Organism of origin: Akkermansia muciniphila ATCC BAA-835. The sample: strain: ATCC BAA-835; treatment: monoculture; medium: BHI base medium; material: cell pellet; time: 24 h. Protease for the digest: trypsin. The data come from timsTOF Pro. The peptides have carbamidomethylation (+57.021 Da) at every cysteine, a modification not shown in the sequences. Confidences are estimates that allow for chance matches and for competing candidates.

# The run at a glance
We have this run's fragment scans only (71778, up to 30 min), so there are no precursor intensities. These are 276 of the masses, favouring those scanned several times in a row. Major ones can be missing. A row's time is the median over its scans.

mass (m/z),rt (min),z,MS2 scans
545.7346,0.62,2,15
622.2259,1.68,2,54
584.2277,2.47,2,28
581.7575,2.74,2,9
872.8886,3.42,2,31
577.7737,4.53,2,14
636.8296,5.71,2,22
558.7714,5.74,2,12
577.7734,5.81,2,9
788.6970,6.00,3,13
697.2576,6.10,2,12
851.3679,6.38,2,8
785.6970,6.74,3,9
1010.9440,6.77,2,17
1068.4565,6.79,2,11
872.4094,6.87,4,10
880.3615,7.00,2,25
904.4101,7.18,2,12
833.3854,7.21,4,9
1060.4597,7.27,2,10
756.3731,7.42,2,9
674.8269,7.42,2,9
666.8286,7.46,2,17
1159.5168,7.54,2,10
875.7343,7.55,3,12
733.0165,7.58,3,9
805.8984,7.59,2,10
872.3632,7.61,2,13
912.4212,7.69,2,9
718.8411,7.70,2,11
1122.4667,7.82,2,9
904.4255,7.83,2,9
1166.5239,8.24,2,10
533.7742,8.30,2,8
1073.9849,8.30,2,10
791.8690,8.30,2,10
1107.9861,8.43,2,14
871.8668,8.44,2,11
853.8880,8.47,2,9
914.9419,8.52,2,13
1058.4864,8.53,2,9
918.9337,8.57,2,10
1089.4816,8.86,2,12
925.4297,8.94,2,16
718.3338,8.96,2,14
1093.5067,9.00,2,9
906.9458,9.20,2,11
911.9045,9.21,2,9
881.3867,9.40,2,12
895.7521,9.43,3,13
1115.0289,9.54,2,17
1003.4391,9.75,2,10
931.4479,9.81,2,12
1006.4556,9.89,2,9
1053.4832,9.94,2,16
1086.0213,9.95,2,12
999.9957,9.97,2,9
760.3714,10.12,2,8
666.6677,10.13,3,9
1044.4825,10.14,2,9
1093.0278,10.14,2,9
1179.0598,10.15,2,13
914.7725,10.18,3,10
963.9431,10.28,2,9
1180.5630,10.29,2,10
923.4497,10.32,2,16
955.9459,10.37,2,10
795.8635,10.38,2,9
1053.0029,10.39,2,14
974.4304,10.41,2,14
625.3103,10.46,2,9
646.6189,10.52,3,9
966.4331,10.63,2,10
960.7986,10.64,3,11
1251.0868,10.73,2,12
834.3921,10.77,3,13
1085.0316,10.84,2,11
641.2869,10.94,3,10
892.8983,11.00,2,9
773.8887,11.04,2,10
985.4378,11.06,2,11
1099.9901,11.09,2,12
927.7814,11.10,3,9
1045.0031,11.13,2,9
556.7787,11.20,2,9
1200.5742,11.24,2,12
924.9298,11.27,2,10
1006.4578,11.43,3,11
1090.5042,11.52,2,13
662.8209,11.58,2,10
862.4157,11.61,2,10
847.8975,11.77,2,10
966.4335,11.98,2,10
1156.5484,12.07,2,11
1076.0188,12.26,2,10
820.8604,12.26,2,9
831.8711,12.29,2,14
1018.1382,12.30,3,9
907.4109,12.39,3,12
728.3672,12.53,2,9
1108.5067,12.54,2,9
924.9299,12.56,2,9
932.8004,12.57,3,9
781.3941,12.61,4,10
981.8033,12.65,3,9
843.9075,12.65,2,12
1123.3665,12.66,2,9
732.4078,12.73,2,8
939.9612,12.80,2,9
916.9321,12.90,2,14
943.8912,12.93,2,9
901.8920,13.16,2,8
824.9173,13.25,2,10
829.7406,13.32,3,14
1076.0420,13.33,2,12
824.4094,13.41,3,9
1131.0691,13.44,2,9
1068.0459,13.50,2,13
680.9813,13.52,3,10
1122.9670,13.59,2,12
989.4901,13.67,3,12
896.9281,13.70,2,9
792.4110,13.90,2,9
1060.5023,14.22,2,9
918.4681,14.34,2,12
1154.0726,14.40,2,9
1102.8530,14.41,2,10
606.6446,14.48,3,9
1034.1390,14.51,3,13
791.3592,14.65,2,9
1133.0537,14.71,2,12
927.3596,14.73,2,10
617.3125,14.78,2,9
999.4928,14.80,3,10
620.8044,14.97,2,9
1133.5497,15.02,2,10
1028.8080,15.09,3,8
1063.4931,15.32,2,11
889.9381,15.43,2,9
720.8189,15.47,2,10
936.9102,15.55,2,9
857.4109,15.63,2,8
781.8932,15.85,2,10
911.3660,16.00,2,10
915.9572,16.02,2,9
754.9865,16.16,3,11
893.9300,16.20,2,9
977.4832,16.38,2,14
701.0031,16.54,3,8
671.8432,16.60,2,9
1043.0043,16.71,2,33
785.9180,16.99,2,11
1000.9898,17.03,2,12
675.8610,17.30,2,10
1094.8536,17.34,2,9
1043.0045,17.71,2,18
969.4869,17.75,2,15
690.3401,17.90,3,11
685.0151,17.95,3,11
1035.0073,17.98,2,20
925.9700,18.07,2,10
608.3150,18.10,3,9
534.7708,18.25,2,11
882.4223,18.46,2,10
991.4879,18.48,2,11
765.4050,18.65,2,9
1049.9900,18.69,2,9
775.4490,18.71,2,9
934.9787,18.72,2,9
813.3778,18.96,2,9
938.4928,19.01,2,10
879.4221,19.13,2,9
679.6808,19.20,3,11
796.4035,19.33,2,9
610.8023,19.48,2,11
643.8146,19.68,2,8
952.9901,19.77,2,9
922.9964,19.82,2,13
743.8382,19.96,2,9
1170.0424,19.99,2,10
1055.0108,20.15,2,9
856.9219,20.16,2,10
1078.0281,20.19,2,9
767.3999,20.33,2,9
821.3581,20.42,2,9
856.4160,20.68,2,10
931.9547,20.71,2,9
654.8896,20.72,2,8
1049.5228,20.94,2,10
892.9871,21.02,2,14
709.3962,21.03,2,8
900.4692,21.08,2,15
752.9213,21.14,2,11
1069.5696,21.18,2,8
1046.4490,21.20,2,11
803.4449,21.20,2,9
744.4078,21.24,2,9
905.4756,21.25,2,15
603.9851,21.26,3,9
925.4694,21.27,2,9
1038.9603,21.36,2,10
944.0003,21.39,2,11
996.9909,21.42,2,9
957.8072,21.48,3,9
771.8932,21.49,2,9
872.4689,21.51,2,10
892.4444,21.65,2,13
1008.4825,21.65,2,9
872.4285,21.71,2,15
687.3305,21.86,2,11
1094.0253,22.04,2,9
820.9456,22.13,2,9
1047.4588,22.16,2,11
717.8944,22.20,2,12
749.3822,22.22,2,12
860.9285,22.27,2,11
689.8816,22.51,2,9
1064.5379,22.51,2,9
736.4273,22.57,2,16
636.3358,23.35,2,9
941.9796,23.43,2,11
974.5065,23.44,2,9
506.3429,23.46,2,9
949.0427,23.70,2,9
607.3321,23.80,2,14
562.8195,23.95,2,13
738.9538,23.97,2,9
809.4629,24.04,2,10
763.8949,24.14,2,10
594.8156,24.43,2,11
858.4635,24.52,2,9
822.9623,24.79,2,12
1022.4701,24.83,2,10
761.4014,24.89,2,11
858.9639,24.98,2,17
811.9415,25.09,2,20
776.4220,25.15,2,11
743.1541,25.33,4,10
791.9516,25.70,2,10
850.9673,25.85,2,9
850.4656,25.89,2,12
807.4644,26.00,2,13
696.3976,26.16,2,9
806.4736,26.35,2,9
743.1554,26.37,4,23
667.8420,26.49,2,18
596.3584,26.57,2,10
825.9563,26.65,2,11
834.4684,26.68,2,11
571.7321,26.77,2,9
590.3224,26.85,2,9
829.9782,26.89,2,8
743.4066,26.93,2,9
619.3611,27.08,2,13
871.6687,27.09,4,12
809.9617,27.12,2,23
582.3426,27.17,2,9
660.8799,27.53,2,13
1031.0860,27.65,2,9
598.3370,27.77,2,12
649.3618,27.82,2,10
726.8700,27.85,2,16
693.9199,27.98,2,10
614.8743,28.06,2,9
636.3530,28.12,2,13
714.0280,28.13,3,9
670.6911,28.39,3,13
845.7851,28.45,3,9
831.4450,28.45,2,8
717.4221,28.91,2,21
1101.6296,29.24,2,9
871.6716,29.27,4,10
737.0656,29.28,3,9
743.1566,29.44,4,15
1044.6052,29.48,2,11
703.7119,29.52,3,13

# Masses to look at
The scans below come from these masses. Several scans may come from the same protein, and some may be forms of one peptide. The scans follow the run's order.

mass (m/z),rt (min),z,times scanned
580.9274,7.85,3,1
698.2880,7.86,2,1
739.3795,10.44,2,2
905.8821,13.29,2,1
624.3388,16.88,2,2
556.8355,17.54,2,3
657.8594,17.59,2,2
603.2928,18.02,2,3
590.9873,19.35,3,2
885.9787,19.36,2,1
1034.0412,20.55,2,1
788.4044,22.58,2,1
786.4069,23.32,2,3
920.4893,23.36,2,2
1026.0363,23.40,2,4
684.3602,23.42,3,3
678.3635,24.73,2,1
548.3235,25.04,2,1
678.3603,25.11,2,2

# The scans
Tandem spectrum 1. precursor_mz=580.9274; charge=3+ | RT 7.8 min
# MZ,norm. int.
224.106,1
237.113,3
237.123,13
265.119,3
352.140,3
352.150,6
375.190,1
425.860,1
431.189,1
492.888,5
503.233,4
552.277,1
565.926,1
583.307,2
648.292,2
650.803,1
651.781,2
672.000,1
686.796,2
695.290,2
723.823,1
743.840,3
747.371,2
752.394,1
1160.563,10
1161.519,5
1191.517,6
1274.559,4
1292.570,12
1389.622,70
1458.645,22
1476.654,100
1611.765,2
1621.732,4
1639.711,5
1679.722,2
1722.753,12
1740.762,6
Peak annotations: 747.371 is y6, 503.233 is y8^2, 1191.517 is y10, 1292.570 is y11, 1389.622 is y12, 1476.654 is y13, 492.888 is y13^3, 1639.711 is y14, 265.119 is b2, 352.150 is b3, 1274.559 is y11-H2O, 686.796 is y12-NH3^2, 1458.645 is y13-H2O, 431.189 is b4-H2O, 237.123 is a2, 1740.762 is precursor
Interpretation: TYSPTADEETRDEAR
Reliability: very strong
Protein: OmpA/MotB domain protein (Amuc_0682, B2UPY4)

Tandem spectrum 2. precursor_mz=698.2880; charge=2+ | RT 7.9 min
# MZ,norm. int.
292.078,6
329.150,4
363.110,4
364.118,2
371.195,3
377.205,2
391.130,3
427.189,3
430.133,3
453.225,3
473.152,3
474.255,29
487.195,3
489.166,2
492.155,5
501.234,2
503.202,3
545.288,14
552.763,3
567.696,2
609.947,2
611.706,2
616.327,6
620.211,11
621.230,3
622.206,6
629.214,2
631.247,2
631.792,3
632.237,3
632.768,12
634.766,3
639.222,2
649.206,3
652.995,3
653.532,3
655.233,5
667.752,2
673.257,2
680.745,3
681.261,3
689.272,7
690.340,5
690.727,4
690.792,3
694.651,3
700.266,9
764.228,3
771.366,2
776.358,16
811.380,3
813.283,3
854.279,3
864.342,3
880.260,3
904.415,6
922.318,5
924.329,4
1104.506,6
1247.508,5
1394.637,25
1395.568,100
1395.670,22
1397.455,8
Peak annotations: 377.205 is y3, 474.255 is y4, 545.288 is y5, 616.327 is y6, 776.358 is y7, 904.415 is y8, 1104.506 is y10, 632.768 is y11^2, 292.078 is b2, 363.110 is b3, 492.155 is b4, 620.211 is b5, 922.318 is b8, 1247.508 is y11-NH3, 689.272 is precursor-H2O^2, 1395.568 is precursor
Interpretation: MCAEQCAAPETK
Reliability: very strong
Protein: Thiol:disulfide interchange protein-like protein (Amuc_0343, B2UMX6)

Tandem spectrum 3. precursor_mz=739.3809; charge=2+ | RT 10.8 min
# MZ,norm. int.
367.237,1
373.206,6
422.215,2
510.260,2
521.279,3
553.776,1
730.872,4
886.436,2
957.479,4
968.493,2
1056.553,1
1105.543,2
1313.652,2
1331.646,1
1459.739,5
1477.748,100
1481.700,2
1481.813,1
Peak annotations: 373.206 is y3, 510.260 is y4, 886.436 is y7, 957.479 is y8, 1056.553 is y9, 422.215 is b4, 521.279 is b5, 968.493 is b9, 1105.543 is b10, 1331.646 is b12, 1313.652 is b12-H2O, 730.872 is precursor-NH3^2, 1477.748 is precursor
Interpretation: HGNLVATQFHPEK
Reliability: very strong
Protein: Imidazole glycerol phosphate synthase subunit HisH (hisH, B2UL24)

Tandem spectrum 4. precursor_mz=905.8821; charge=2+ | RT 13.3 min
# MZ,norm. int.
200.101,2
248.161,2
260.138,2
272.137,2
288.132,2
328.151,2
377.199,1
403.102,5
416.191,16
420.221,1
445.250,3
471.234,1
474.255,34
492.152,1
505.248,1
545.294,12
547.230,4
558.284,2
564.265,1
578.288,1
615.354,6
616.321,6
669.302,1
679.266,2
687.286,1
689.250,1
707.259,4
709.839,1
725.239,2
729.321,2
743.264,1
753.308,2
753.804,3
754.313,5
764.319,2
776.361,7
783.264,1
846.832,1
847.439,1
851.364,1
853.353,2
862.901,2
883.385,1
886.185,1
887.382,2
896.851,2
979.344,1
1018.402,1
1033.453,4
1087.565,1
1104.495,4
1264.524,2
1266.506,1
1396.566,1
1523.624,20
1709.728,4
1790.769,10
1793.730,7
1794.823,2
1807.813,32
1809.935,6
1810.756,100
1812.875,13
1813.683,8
Compared with scan 2, this peptide measures about 415.19 Da heavier. The peaks in common include scan 2's y3, y4, y5, y6, y7 and y10. Shifted by that mass: that scan's b2 to 707.259 (b5 here).
Peak annotations: 248.161 is y2, 377.199 is y3, 474.255 is y4, 545.294 is y5, 616.321 is y6, 776.361 is y7, 1033.453 is y9, 1104.495 is y10, 1264.524 is y11, 1523.624 is y13, 1709.728 is y14, 288.132 is b2, 416.191 is b3, 547.230 is b4, 707.259 is b5, 887.382 is y8-NH3, 753.308 is y13-H2O^2, 753.804 is y13-NH3^2, 846.832 is y14-NH3^2, 689.250 is b5-H2O, 260.138 is a2, 679.266 is a5, 1810.756 is precursor, 328.151 is PET internal
Interpretation: TWQMCAEQCAAPETK
Reliability: very strong
Protein: Thiol:disulfide interchange protein-like protein (Amuc_0343, B2UMX6)

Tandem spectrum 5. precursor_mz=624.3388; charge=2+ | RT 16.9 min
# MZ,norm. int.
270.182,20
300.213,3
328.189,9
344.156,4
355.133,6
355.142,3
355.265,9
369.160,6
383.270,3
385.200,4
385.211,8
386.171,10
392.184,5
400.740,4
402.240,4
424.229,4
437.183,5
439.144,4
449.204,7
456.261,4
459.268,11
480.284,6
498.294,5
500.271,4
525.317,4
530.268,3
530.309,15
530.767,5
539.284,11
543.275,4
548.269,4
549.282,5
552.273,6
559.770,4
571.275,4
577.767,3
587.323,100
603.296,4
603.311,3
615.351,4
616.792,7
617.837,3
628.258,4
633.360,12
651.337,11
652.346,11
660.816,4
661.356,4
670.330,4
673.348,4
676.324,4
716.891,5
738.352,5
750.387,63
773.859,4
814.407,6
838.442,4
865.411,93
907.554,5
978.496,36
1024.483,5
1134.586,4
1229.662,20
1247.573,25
Peak annotations: 402.240 is y3, 459.268 is y4, 530.309 is y5, 587.323 is y6, 750.387 is y7, 865.411 is y8, 978.496 is y9, 539.284 is y10^2, 1134.586 is y11, 270.182 is b3, 383.270 is b4, 498.294 is b5, 661.356 is b6, 530.767 is y10-NH3^2, 480.284 is b5-H2O, 633.360 is a6, 449.204 is IDYG internal
Interpretation: LGVIDYGAGNLR
Reliability: very strong
Protein: Imidazole glycerol phosphate synthase subunit HisH (hisH, B2UL24)

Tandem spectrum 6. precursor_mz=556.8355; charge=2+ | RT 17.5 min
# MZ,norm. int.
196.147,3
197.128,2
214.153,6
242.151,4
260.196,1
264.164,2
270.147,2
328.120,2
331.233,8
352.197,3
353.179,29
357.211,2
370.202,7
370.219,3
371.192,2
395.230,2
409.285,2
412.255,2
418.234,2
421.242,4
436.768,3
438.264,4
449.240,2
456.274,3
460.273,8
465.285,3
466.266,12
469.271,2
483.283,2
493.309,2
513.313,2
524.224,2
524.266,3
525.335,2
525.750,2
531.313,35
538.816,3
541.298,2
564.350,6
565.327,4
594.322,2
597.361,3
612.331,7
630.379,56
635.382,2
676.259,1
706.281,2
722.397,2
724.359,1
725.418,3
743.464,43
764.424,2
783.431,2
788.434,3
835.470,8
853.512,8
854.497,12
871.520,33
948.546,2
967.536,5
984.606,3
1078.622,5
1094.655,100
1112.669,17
Peak annotations: 260.196 is y2, 331.233 is y3, 460.273 is y4, 531.313 is y5, 630.379 is y6, 743.464 is y7, 871.520 is y8, 984.606 is y9, 242.151 is b2, 370.202 is b3, 853.512 is y8-H2O, 854.497 is y8-NH3, 352.197 is b3-H2O, 353.179 is b3-NH3, 465.285 is b4-H2O, 466.266 is b4-NH3, 564.350 is b5-H2O, 565.327 is b5-NH3, 635.382 is b6-H2O, 764.424 is b7-H2O, 835.470 is b8-H2O, 948.546 is b9-H2O, 214.153 is a2, 1112.669 is precursor, 371.192 is VAEA internal, 412.255 is QIVA internal
Interpretation: QLQIVAEAIK
Reliability: very strong
Protein: OmpA/MotB domain protein (Amuc_0682, B2UPY4)

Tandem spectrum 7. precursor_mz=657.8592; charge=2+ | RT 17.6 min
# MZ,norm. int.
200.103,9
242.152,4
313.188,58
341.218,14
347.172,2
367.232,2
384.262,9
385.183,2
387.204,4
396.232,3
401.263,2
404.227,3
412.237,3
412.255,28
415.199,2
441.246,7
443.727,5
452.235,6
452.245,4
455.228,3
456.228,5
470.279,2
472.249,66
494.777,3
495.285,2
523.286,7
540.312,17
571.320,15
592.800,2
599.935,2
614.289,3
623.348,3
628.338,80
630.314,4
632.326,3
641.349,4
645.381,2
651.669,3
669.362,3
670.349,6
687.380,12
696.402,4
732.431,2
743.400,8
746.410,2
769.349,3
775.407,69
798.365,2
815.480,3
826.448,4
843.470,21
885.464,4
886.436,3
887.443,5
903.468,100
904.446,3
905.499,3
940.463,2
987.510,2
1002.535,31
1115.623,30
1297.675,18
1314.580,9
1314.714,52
Peak annotations: 472.249 is y4, 571.320 is y5, 628.338 is y6, 775.407 is y7, 903.468 is y8, 452.235 is y8^2, 1002.535 is y9, 1115.623 is y10, 200.103 is b2, 313.188 is b3, 412.255 is b4, 540.312 is b5, 687.380 is b6, 843.470 is b8, 455.228 is y4-NH3, 885.464 is y8-H2O, 886.436 is y8-NH3, 443.727 is y8-NH3^2, 523.286 is b5-NH3, 669.362 is b6-H2O, 670.349 is b6-NH3, 826.448 is b8-NH3, 384.262 is a4, 815.480 is a8, 1314.714 is precursor, 242.152 is QL internal, 341.218 is QLV internal
Interpretation: AQLVQFGVPAER
Reliability: very strong
Protein: OmpA/MotB domain protein (Amuc_0682, B2UPY4)

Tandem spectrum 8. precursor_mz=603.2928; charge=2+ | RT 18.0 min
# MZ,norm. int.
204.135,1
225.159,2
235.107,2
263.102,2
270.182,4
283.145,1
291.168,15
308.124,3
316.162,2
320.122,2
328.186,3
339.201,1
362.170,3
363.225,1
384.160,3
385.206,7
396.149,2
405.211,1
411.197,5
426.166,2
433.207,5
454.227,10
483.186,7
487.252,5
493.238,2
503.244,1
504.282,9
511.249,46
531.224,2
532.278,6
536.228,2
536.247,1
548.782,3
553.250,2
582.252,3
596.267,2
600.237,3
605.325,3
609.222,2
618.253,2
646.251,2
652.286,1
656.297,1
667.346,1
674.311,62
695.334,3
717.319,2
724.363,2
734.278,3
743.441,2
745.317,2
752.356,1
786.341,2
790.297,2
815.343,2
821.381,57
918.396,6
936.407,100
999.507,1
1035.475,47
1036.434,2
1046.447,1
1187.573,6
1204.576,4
Peak annotations: 204.135 is y2, 291.168 is y3, 454.227 is y4, 511.249 is y5, 674.311 is y6, 821.381 is y7, 411.197 is y7^2, 936.407 is y8, 1035.475 is y9, 270.182 is b3, 385.206 is b4, 532.278 is b5, 695.334 is b6, 752.356 is b7, 493.238 is y5-H2O, 656.297 is y6-H2O, 918.396 is y8-H2O, 504.282 is a5, 667.346 is a6, 724.363 is a7, 235.107 is DF-CO internal, 263.102 is DF internal, 308.124 is GYS internal, 328.186 is LVD internal, 362.170 is VDF internal, 426.166 is DFY internal, 483.186 is DFYG internal, 531.224 is FYGY internal
Interpretation: GLVDFYGYSGK
Reliability: weak
Lower-ranked matches: GIVDFYGYSGK, very weak
The sequence fits with Ile and with Leu.
Protein: Thiol:disulfide interchange protein-like protein (Amuc_0343, B2UMX6)

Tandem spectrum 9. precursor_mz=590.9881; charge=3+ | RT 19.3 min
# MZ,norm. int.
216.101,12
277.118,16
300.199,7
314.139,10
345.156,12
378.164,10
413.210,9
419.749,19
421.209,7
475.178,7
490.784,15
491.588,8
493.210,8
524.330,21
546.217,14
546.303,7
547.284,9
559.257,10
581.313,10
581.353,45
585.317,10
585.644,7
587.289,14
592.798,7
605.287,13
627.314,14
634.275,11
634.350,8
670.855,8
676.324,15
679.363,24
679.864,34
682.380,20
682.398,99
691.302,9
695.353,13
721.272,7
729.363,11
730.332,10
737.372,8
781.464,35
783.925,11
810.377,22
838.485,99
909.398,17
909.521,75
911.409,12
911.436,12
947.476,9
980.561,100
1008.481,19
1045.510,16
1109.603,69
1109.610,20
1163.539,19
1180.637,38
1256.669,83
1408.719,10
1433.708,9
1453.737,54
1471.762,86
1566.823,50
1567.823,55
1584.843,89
Peak annotations: 524.330 is y4, 581.353 is y5, 682.398 is y6, 781.464 is y7, 838.485 is y8, 419.749 is y8^2, 909.521 is y9, 980.561 is y10, 490.784 is y10^2, 1109.603 is y11, 1256.669 is y12, 679.363 is y13^2, 1471.762 is y14, 1584.843 is y15, 546.303 is y11-H2O^2, 670.855 is y13-NH3^2, 1453.737 is y14-H2O, 1566.823 is y15-H2O, 1567.823 is y15-NH3, 783.925 is y15-H2O^2, 585.317 is precursor-NH3^3, 277.118 is FE internal, 378.164 is TFE internal, 679.864 is y13^2 13C
Interpretation: SVLNTFEAAGVTGHLVR
Reliability: very strong
Protein: Imidazole glycerol phosphate synthase subunit HisH (hisH, B2UL24)

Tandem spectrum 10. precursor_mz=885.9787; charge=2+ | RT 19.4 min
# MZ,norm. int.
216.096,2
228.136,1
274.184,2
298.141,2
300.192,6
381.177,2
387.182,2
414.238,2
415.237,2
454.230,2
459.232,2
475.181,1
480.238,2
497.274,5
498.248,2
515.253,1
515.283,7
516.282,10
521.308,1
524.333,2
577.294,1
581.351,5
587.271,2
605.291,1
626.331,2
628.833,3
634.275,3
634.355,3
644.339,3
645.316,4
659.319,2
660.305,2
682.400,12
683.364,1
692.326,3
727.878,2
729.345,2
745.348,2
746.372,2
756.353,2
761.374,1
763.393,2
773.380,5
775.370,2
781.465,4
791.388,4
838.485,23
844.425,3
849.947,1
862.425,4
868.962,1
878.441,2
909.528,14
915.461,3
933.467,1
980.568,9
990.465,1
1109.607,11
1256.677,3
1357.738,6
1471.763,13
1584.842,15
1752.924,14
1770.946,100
Same neutral mass as scan 9, in a different charge state and at about the same time. Shared peaks include scan 9's y7, y8, y9, y10, y11, y12, y14 and y15.
Peak annotations: 274.184 is y2, 524.333 is y4, 581.351 is y5, 682.400 is y6, 781.465 is y7, 838.485 is y8, 909.528 is y9, 980.568 is y10, 1109.607 is y11, 1256.677 is y12, 628.833 is y12^2, 1357.738 is y13, 1471.763 is y14, 1584.842 is y15, 300.192 is b3, 414.238 is b4, 515.283 is b5, 791.388 is b7, 862.425 is b8, 933.467 is b9, 727.878 is y14-NH3^2, 497.274 is b5-H2O, 498.248 is b5-NH3, 644.339 is b6-H2O, 645.316 is b6-NH3, 773.380 is b7-H2O, 844.425 is b8-H2O, 915.461 is b9-H2O, 763.393 is a7, 1770.946 is precursor, 216.096 is NT internal, 228.136 is LN internal
Interpretation: SVLNTFEAAGVTGHLVR
Reliability: very strong
Protein: Imidazole glycerol phosphate synthase subunit HisH (hisH, B2UL24)

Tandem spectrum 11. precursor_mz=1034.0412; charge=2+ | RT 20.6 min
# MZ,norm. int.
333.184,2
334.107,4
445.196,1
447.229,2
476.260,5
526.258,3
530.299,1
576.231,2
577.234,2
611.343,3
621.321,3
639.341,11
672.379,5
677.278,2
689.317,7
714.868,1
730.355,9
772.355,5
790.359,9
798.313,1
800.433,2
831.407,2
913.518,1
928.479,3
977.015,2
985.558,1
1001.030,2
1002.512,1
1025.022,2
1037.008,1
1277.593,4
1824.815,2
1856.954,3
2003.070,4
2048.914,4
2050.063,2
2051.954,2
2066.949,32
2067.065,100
Peak annotations: 476.260 is y4, 672.379 is y6, 800.433 is y7, 913.518 is y8, 714.868 is y13^2, 928.479 is y18^2, 977.015 is y19^2, 526.258 is b6, 639.341 is b7, 621.321 is b7-H2O, 611.343 is a7, 1025.022 is precursor-H2O^2, 2067.065 is precursor
Interpretation: NPGTVGLPM[Oxidation]EAALQPVPGFR
Reliability: strong
Protein: Thiol:disulfide interchange protein-like protein (Amuc_0343, B2UMX6)
Probable co-eluting peptide: IEMDSLTPDYATPWNTGR (2+), giving 333.184 is y3, 447.229 is y4, 576.231 is b5, 689.317 is b6, 730.355 is y6, 790.359 is b7, 831.407 is y7, 1824.815 is y16

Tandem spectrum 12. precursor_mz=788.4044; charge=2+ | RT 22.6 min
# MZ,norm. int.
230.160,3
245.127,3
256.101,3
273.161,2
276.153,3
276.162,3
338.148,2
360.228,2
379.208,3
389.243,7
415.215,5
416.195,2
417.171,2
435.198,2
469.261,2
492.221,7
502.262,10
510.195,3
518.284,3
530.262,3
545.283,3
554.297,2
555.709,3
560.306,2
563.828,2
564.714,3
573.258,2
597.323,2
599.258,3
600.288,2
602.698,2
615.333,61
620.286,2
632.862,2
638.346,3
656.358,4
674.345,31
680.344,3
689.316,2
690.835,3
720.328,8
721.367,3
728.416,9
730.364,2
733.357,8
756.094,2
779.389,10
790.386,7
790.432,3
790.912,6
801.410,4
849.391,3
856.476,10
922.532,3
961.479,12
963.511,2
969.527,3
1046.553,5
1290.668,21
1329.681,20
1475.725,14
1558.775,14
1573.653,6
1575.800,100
Peak annotations: 276.153 is y2, 389.243 is y3, 518.284 is y4, 615.333 is y5, 728.416 is y6, 856.476 is y7, 1046.553 is y8, 597.323 is y9^2, 1290.668 is y10, 674.345 is y11^2, 530.262 is b5, 720.328 is b6, 961.479 is b8, 1329.681 is y11-H2O, 730.364 is y12-NH3^2, 502.262 is a5, 779.389 is precursor-H2O^2, 1575.800 is precursor, 245.127 is PF internal, 338.148 is FW[Trp->Kynurenin] internal, 492.221 is GPFW[Trp->Kynurenin] internal
Interpretation: VEGPFW[Trp->Kynurenin]QIPELEK
Reliability: strong
Protein: Thiol:disulfide interchange protein-like protein (Amuc_0343, B2UMX6)

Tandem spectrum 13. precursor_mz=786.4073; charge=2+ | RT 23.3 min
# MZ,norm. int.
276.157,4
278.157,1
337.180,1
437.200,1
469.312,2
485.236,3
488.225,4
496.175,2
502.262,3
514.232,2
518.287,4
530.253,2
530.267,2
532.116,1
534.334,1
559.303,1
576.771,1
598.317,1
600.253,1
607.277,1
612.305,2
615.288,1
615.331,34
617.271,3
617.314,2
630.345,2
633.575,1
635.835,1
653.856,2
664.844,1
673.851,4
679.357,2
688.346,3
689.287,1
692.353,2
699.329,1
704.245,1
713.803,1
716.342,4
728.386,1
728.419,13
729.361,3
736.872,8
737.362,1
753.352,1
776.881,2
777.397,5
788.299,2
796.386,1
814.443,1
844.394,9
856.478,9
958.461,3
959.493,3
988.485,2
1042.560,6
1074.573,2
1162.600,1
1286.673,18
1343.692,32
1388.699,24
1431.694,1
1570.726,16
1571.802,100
Against scan 12, the neutral mass is about 3.99 Da lighter. The peaks in common include that scan's b5, y2, y4, y5, y6 and y7. Moved by the same mass: that scan's b6 to 716.342, y8 to 1042.560, y10 to 1286.673.
Peak annotations: 276.157 is y2, 518.287 is y4, 615.331 is y5, 728.419 is y6, 856.478 is y7, 1042.560 is y8, 1286.673 is y10, 1343.692 is y11, 736.872 is y12^2, 530.267 is b5, 716.342 is b6, 844.394 is b7, 598.317 is y5-NH3, 688.346 is a6, 777.397 is precursor-H2O^2, 1571.802 is precursor
Interpretation: VEGPFWQIPELEK
Reliability: very strong
Protein: Thiol:disulfide interchange protein-like protein (Amuc_0343, B2UMX6)

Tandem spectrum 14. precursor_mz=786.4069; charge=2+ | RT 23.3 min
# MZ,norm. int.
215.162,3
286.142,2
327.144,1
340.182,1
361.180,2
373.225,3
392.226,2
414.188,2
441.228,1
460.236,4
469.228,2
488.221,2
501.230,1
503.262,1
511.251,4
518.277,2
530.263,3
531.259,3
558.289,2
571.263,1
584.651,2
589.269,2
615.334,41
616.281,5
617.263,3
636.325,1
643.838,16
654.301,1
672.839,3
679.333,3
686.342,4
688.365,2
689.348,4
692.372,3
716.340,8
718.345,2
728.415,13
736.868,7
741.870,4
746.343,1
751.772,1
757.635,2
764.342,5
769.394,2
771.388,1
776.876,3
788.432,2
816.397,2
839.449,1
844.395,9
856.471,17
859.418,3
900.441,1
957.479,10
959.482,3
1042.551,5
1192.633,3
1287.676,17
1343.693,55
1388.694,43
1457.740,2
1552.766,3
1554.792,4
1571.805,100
Same precursor as scan 13 and at about the same time. Recurring here: that scan's b7, y4, y5, y6, y7, y8, y11 and y12^2.
Peak annotations: 518.277 is y4, 615.334 is y5, 728.415 is y6, 856.471 is y7, 1042.551 is y8, 643.838 is y10^2, 1343.693 is y11, 736.868 is y12^2, 286.142 is b3, 530.263 is b5, 716.340 is b6, 844.395 is b7, 957.479 is b8, 839.449 is y7-NH3, 816.397 is a7, 1571.805 is precursor, 469.228 is PELE internal, 769.394 is PFWQIP internal
Interpretation: VEGPFWQIPELEK
Reliability: very strong
Protein: Thiol:disulfide interchange protein-like protein (Amuc_0343, B2UMX6)

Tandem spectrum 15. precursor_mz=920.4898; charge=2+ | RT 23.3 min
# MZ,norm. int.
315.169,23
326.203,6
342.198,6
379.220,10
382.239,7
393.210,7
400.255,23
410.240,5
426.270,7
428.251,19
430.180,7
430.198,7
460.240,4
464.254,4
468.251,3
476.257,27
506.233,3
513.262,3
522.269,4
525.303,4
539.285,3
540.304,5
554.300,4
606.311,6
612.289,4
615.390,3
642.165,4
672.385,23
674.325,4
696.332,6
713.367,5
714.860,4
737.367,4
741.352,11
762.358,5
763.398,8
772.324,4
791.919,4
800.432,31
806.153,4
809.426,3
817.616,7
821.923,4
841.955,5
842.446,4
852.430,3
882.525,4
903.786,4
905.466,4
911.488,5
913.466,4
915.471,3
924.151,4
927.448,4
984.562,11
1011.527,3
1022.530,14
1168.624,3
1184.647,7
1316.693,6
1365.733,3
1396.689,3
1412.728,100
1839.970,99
Against scan 11, this peptide measures about 227.10 Da lighter. Shared peaks include that scan's y4, y6 and y7.
Peak annotations: 476.257 is y4, 672.385 is y6, 800.432 is y7, 984.562 is y9, 1184.647 is y11, 1412.728 is y13, 763.398 is y14^2, 791.919 is y15^2, 315.169 is b4, 428.251 is b5, 525.303 is b6, 927.448 is b10, 1168.624 is b12, 410.240 is b5-H2O, 1022.530 is b11-H2O, 400.255 is a5, 911.488 is precursor-H2O^2, 1839.970 is precursor
Interpretation: GTVGLPMEAALQPVPGFR
Reliability: very strong
Protein: Thiol:disulfide interchange protein-like protein (Amuc_0343, B2UMX6)

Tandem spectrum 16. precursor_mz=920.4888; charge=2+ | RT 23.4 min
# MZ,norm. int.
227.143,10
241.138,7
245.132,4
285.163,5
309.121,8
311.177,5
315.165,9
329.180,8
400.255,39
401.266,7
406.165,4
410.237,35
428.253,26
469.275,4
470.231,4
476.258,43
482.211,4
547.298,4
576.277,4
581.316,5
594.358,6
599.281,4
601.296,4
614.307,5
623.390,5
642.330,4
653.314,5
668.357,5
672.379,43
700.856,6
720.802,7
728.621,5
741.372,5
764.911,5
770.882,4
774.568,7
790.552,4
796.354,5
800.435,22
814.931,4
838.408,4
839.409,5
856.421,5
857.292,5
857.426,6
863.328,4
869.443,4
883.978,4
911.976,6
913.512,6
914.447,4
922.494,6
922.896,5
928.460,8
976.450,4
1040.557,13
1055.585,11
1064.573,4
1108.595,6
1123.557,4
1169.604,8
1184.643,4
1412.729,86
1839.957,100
The same precursor as scan 15 and at about the same time. The peaks in common include that scan's b4, b5, y4, y6, y7, y11 and y13.
Peak annotations: 476.258 is y4, 672.379 is y6, 800.435 is y7, 913.512 is y8, 1055.585 is y10, 1184.643 is y11, 1412.729 is y13, 315.165 is b4, 428.253 is b5, 856.421 is b9, 1040.557 is b11, 410.237 is b5-H2O, 838.408 is b9-H2O, 400.255 is a5, 911.976 is precursor-NH3^2
Interpretation: GTVGLPMEAALQPVPGFR
Reliability: very strong
Protein: Thiol:disulfide interchange protein-like protein (Amuc_0343, B2UMX6)

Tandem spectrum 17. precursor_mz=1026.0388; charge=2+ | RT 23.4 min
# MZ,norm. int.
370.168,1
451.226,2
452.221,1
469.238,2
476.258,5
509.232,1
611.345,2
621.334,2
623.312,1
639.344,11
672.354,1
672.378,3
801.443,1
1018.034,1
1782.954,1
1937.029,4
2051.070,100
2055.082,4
Against scan 11, the neutral mass is about 16.00 Da lighter. Shared peaks include that scan's b7, y4 and y6.
Peak annotations: 476.258 is y4, 672.378 is y6, 1782.954 is y17, 1937.029 is y19, 370.168 is b4, 469.238 is b5, 639.344 is b7, 451.226 is b5-H2O, 509.232 is b6-NH3, 621.334 is b7-H2O, 611.345 is a7, 2051.070 is precursor
Interpretation: NPGTVGLPMEAALQPVPGFR
Reliability: strong
Protein: Thiol:disulfide interchange protein-like protein (Amuc_0343, B2UMX6)

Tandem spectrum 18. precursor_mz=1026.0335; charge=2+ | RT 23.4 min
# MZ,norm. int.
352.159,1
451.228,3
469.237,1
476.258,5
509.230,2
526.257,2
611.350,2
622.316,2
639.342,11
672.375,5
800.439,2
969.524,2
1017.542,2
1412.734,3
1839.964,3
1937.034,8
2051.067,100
The same precursor as scan 17 and at about the same time. Recurring here: that scan's b5, b7, y4, y6 and y19.
Peak annotations: 476.258 is y4, 672.375 is y6, 800.439 is y7, 1412.734 is y13, 1839.964 is y18, 1937.034 is y19, 469.237 is b5, 526.257 is b6, 639.342 is b7, 352.159 is b4-H2O, 451.228 is b5-H2O, 509.230 is b6-NH3, 622.316 is b7-NH3, 611.350 is a7, 2051.067 is precursor
Interpretation: NPGTVGLPMEAALQPVPGFR
Reliability: strong
Protein: Thiol:disulfide interchange protein-like protein (Amuc_0343, B2UMX6)

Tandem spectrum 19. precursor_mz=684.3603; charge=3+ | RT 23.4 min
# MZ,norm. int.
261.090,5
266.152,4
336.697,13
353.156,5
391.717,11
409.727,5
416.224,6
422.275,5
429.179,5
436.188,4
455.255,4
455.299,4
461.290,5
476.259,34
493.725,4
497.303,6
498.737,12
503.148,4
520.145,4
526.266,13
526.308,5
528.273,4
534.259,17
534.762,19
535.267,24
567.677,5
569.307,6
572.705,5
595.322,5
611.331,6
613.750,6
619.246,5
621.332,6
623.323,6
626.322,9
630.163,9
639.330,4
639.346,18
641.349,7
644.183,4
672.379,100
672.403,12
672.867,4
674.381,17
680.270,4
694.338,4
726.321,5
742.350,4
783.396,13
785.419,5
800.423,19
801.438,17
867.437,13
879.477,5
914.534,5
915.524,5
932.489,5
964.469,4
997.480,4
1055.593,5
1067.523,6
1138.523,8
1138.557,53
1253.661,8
The same neutral mass as scan 17, in a different charge state and at about the same time. Recurring here: that scan's b7, y4 and y6.
Peak annotations: 476.259 is y4, 672.379 is y6, 336.697 is y6^2, 1055.593 is y10, 526.266 is b6, 639.346 is b7, 867.437 is b9, 1067.523 is b11, 1138.557 is b12, 783.396 is y15-NH3^2, 621.332 is b7-H2O, 261.090 is ME internal, 429.179 is PMEA internal
Interpretation: NPGTVGLPMEAALQPVPGFR
Reliability: strong
Protein: Thiol:disulfide interchange protein-like protein (Amuc_0343, B2UMX6)

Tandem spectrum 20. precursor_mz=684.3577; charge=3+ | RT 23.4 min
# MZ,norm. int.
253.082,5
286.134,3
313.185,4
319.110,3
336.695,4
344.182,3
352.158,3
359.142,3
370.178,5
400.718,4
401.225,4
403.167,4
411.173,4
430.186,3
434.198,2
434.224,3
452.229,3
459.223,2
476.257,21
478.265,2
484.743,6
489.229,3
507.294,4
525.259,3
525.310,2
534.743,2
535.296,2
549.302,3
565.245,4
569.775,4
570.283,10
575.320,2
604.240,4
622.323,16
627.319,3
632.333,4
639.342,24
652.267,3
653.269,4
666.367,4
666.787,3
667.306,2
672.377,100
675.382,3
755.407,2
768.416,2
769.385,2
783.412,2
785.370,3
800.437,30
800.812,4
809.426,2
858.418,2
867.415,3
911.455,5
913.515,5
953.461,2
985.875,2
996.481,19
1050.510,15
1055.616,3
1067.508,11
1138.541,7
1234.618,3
The same neutral mass as scan 18, in a different charge state and at about the same time. The peaks in common include that scan's b7, y4, y6 and y7.
Peak annotations: 476.257 is y4, 575.320 is y5, 672.377 is y6, 336.695 is y6^2, 800.437 is y7, 400.718 is y7^2, 913.515 is y8, 1055.616 is y10, 370.178 is b4, 639.342 is b7, 996.481 is b10, 1067.508 is b11, 1138.541 is b12, 459.223 is y4-NH3, 783.412 is y7-NH3, 352.158 is b4-H2O, 622.323 is b7-NH3, 1050.510 is b11-NH3, 1234.618 is b13-NH3, 313.185 is ALQ internal
Interpretation: NPGTVGLPMEAALQPVPGFR
Reliability: strong
Protein: Thiol:disulfide interchange protein-like protein (Amuc_0343, B2UMX6)

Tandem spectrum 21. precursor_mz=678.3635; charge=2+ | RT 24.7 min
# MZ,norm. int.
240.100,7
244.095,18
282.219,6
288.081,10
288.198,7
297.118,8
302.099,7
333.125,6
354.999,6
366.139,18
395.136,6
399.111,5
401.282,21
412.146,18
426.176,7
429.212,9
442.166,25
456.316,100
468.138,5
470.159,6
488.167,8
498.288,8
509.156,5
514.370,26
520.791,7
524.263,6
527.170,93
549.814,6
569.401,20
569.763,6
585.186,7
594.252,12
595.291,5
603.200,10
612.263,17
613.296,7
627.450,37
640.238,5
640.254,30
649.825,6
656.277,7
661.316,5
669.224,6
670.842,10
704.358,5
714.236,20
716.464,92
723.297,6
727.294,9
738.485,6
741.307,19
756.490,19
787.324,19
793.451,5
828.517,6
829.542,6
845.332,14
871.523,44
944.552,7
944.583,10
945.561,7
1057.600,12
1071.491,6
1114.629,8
Peak annotations: 456.316 is y4, 569.401 is y5, 716.464 is y6, 829.542 is y7, 944.583 is y8, 240.100 is b3, 297.118 is b4, 412.146 is b5, 527.170 is b6, 640.254 is b7, 787.324 is b8, 549.814 is y10-H2O^2, 509.156 is b6-H2O, 612.263 is a7, 288.081 is GDD internal
Interpretation: [Gln->pyro-Glu]-QGAGDDIFIPIVK
Reliability: very strong
Protein: OmpA/MotB domain protein (Amuc_0682, B2UPY4)

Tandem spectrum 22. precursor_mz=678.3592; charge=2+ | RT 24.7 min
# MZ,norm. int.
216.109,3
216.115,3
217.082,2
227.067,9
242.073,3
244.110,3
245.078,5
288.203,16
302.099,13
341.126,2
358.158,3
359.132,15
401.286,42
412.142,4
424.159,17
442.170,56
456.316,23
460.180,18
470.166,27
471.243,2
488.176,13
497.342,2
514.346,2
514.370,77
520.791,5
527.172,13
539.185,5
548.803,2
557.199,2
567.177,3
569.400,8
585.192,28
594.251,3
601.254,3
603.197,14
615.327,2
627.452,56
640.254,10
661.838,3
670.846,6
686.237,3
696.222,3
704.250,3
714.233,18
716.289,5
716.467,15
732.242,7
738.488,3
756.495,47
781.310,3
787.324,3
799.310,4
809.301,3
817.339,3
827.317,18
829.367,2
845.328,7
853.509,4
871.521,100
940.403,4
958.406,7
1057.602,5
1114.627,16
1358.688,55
Same precursor as scan 21 and at about the same time. Shared peaks include that scan's b5, b6, b7, b8, y4, y5 and y6.
Peak annotations: 456.316 is y4, 569.400 is y5, 716.467 is y6, 412.142 is b5, 527.172 is b6, 640.254 is b7, 787.324 is b8
Interpretation: [Gln->pyro-Glu]-QGAGDDIFIPIVK
Reliability: strong
Protein: OmpA/MotB domain protein (Amuc_0682, B2UPY4)

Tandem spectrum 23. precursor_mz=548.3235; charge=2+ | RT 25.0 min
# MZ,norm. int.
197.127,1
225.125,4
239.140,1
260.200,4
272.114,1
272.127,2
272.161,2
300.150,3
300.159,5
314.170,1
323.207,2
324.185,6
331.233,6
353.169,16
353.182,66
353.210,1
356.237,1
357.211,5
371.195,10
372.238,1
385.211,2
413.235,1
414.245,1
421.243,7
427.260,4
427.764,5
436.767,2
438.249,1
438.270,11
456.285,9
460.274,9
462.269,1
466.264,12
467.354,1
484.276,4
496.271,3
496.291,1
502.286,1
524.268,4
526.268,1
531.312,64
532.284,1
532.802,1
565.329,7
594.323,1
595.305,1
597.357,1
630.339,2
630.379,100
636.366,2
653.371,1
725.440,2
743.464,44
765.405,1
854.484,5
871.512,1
Relative to scan 6, this peptide measures about 17.02 Da lighter. Shared peaks include scan 6's y2, y3, y4, y5, y6, y7 and y8. Shifted by that mass: that scan's b2 to 225.125, b3 to 353.182.
Peak annotations: 260.200 is y2, 331.233 is y3, 460.274 is y4, 531.312 is y5, 630.379 is y6, 743.464 is y7, 372.238 is y7^2, 871.512 is y8, 225.125 is b2, 353.182 is b3, 466.264 is b4, 565.329 is b5, 636.366 is b6, 765.405 is b7, 854.484 is y8-NH3, 427.260 is y8-H2O^2, 197.127 is a2, 438.270 is a4, 314.170 is EAI internal, 413.235 is IVAE internal
Interpretation: [Gln->pyro-Glu]-QLQIVAEAIK
Reliability: very strong
Protein: OmpA/MotB domain protein (Amuc_0682, B2UPY4)

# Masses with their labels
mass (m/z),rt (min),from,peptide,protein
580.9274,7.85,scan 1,TYSPTADEETRDEAR,OmpA/MotB domain protein (B2UPY4)
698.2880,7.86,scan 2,MCAEQCAAPETK,Thiol:disulfide interchange protein-like protein (B2UMX6)
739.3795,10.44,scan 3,HGNLVATQFHPEK,hisH
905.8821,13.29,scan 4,TWQMCAEQCAAPETK,Thiol:disulfide interchange protein-like protein (B2UMX6)
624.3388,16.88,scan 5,LGVIDYGAGNLR,hisH
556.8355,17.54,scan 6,QLQIVAEAIK,OmpA/MotB domain protein (B2UPY4)
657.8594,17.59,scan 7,AQLVQFGVPAER,OmpA/MotB domain protein (B2UPY4)
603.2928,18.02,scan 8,GLVDFYGYSGK (I or L uncertain),Thiol:disulfide interchange protein-like protein (B2UMX6)
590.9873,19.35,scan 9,SVLNTFEAAGVTGHLVR,hisH
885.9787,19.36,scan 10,SVLNTFEAAGVTGHLVR,hisH
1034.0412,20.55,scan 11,NPGTVGLPM[Oxidation]EAALQPVPGFR,Thiol:disulfide interchange protein-like protein (B2UMX6)
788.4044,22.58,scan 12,VEGPFW[Trp->Kynurenin]QIPELEK,Thiol:disulfide interchange protein-like protein (B2UMX6)
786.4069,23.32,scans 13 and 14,VEGPFWQIPELEK,Thiol:disulfide interchange protein-like protein (B2UMX6)
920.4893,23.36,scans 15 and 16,GTVGLPMEAALQPVPGFR,Thiol:disulfide interchange protein-like protein (B2UMX6)
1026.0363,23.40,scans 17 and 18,NPGTVGLPMEAALQPVPGFR,Thiol:disulfide interchange protein-like protein (B2UMX6)
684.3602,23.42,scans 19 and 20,NPGTVGLPMEAALQPVPGFR,Thiol:disulfide interchange protein-like protein (B2UMX6)
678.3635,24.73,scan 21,[Gln->pyro-Glu]-QGAGDDIFIPIVK,OmpA/MotB domain protein (B2UPY4)
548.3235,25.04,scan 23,[Gln->pyro-Glu]-QLQIVAEAIK,OmpA/MotB domain protein (B2UPY4)
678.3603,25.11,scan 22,[Gln->pyro-Glu]-QGAGDDIFIPIVK,OmpA/MotB domain protein (B2UPY4)

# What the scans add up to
- Scans 1, 6, 7, 21, 22 and 23: 4 peptides of OmpA/MotB domain protein (Amuc_0682, B2UPY4). These scans cover residues 306-318, 344-353, 388-399 and 413-427 of its 439 residues.
- Scans 2, 4, 8, 11, 12, 13, 14, 15, 16, 17, 18, 19 and 20: 6 peptides of Thiol:disulfide interchange protein-like protein (Amuc_0343, B2UMX6). These scans cover residues 83-126 and 150-164 of its 776 residues.
- Scans 3, 5, 9 and 10: 3 peptides of Imidazole glycerol phosphate synthase subunit HisH (hisH, B2UL24). These scans cover residues 3-31 and 175-187 of its 202 residues.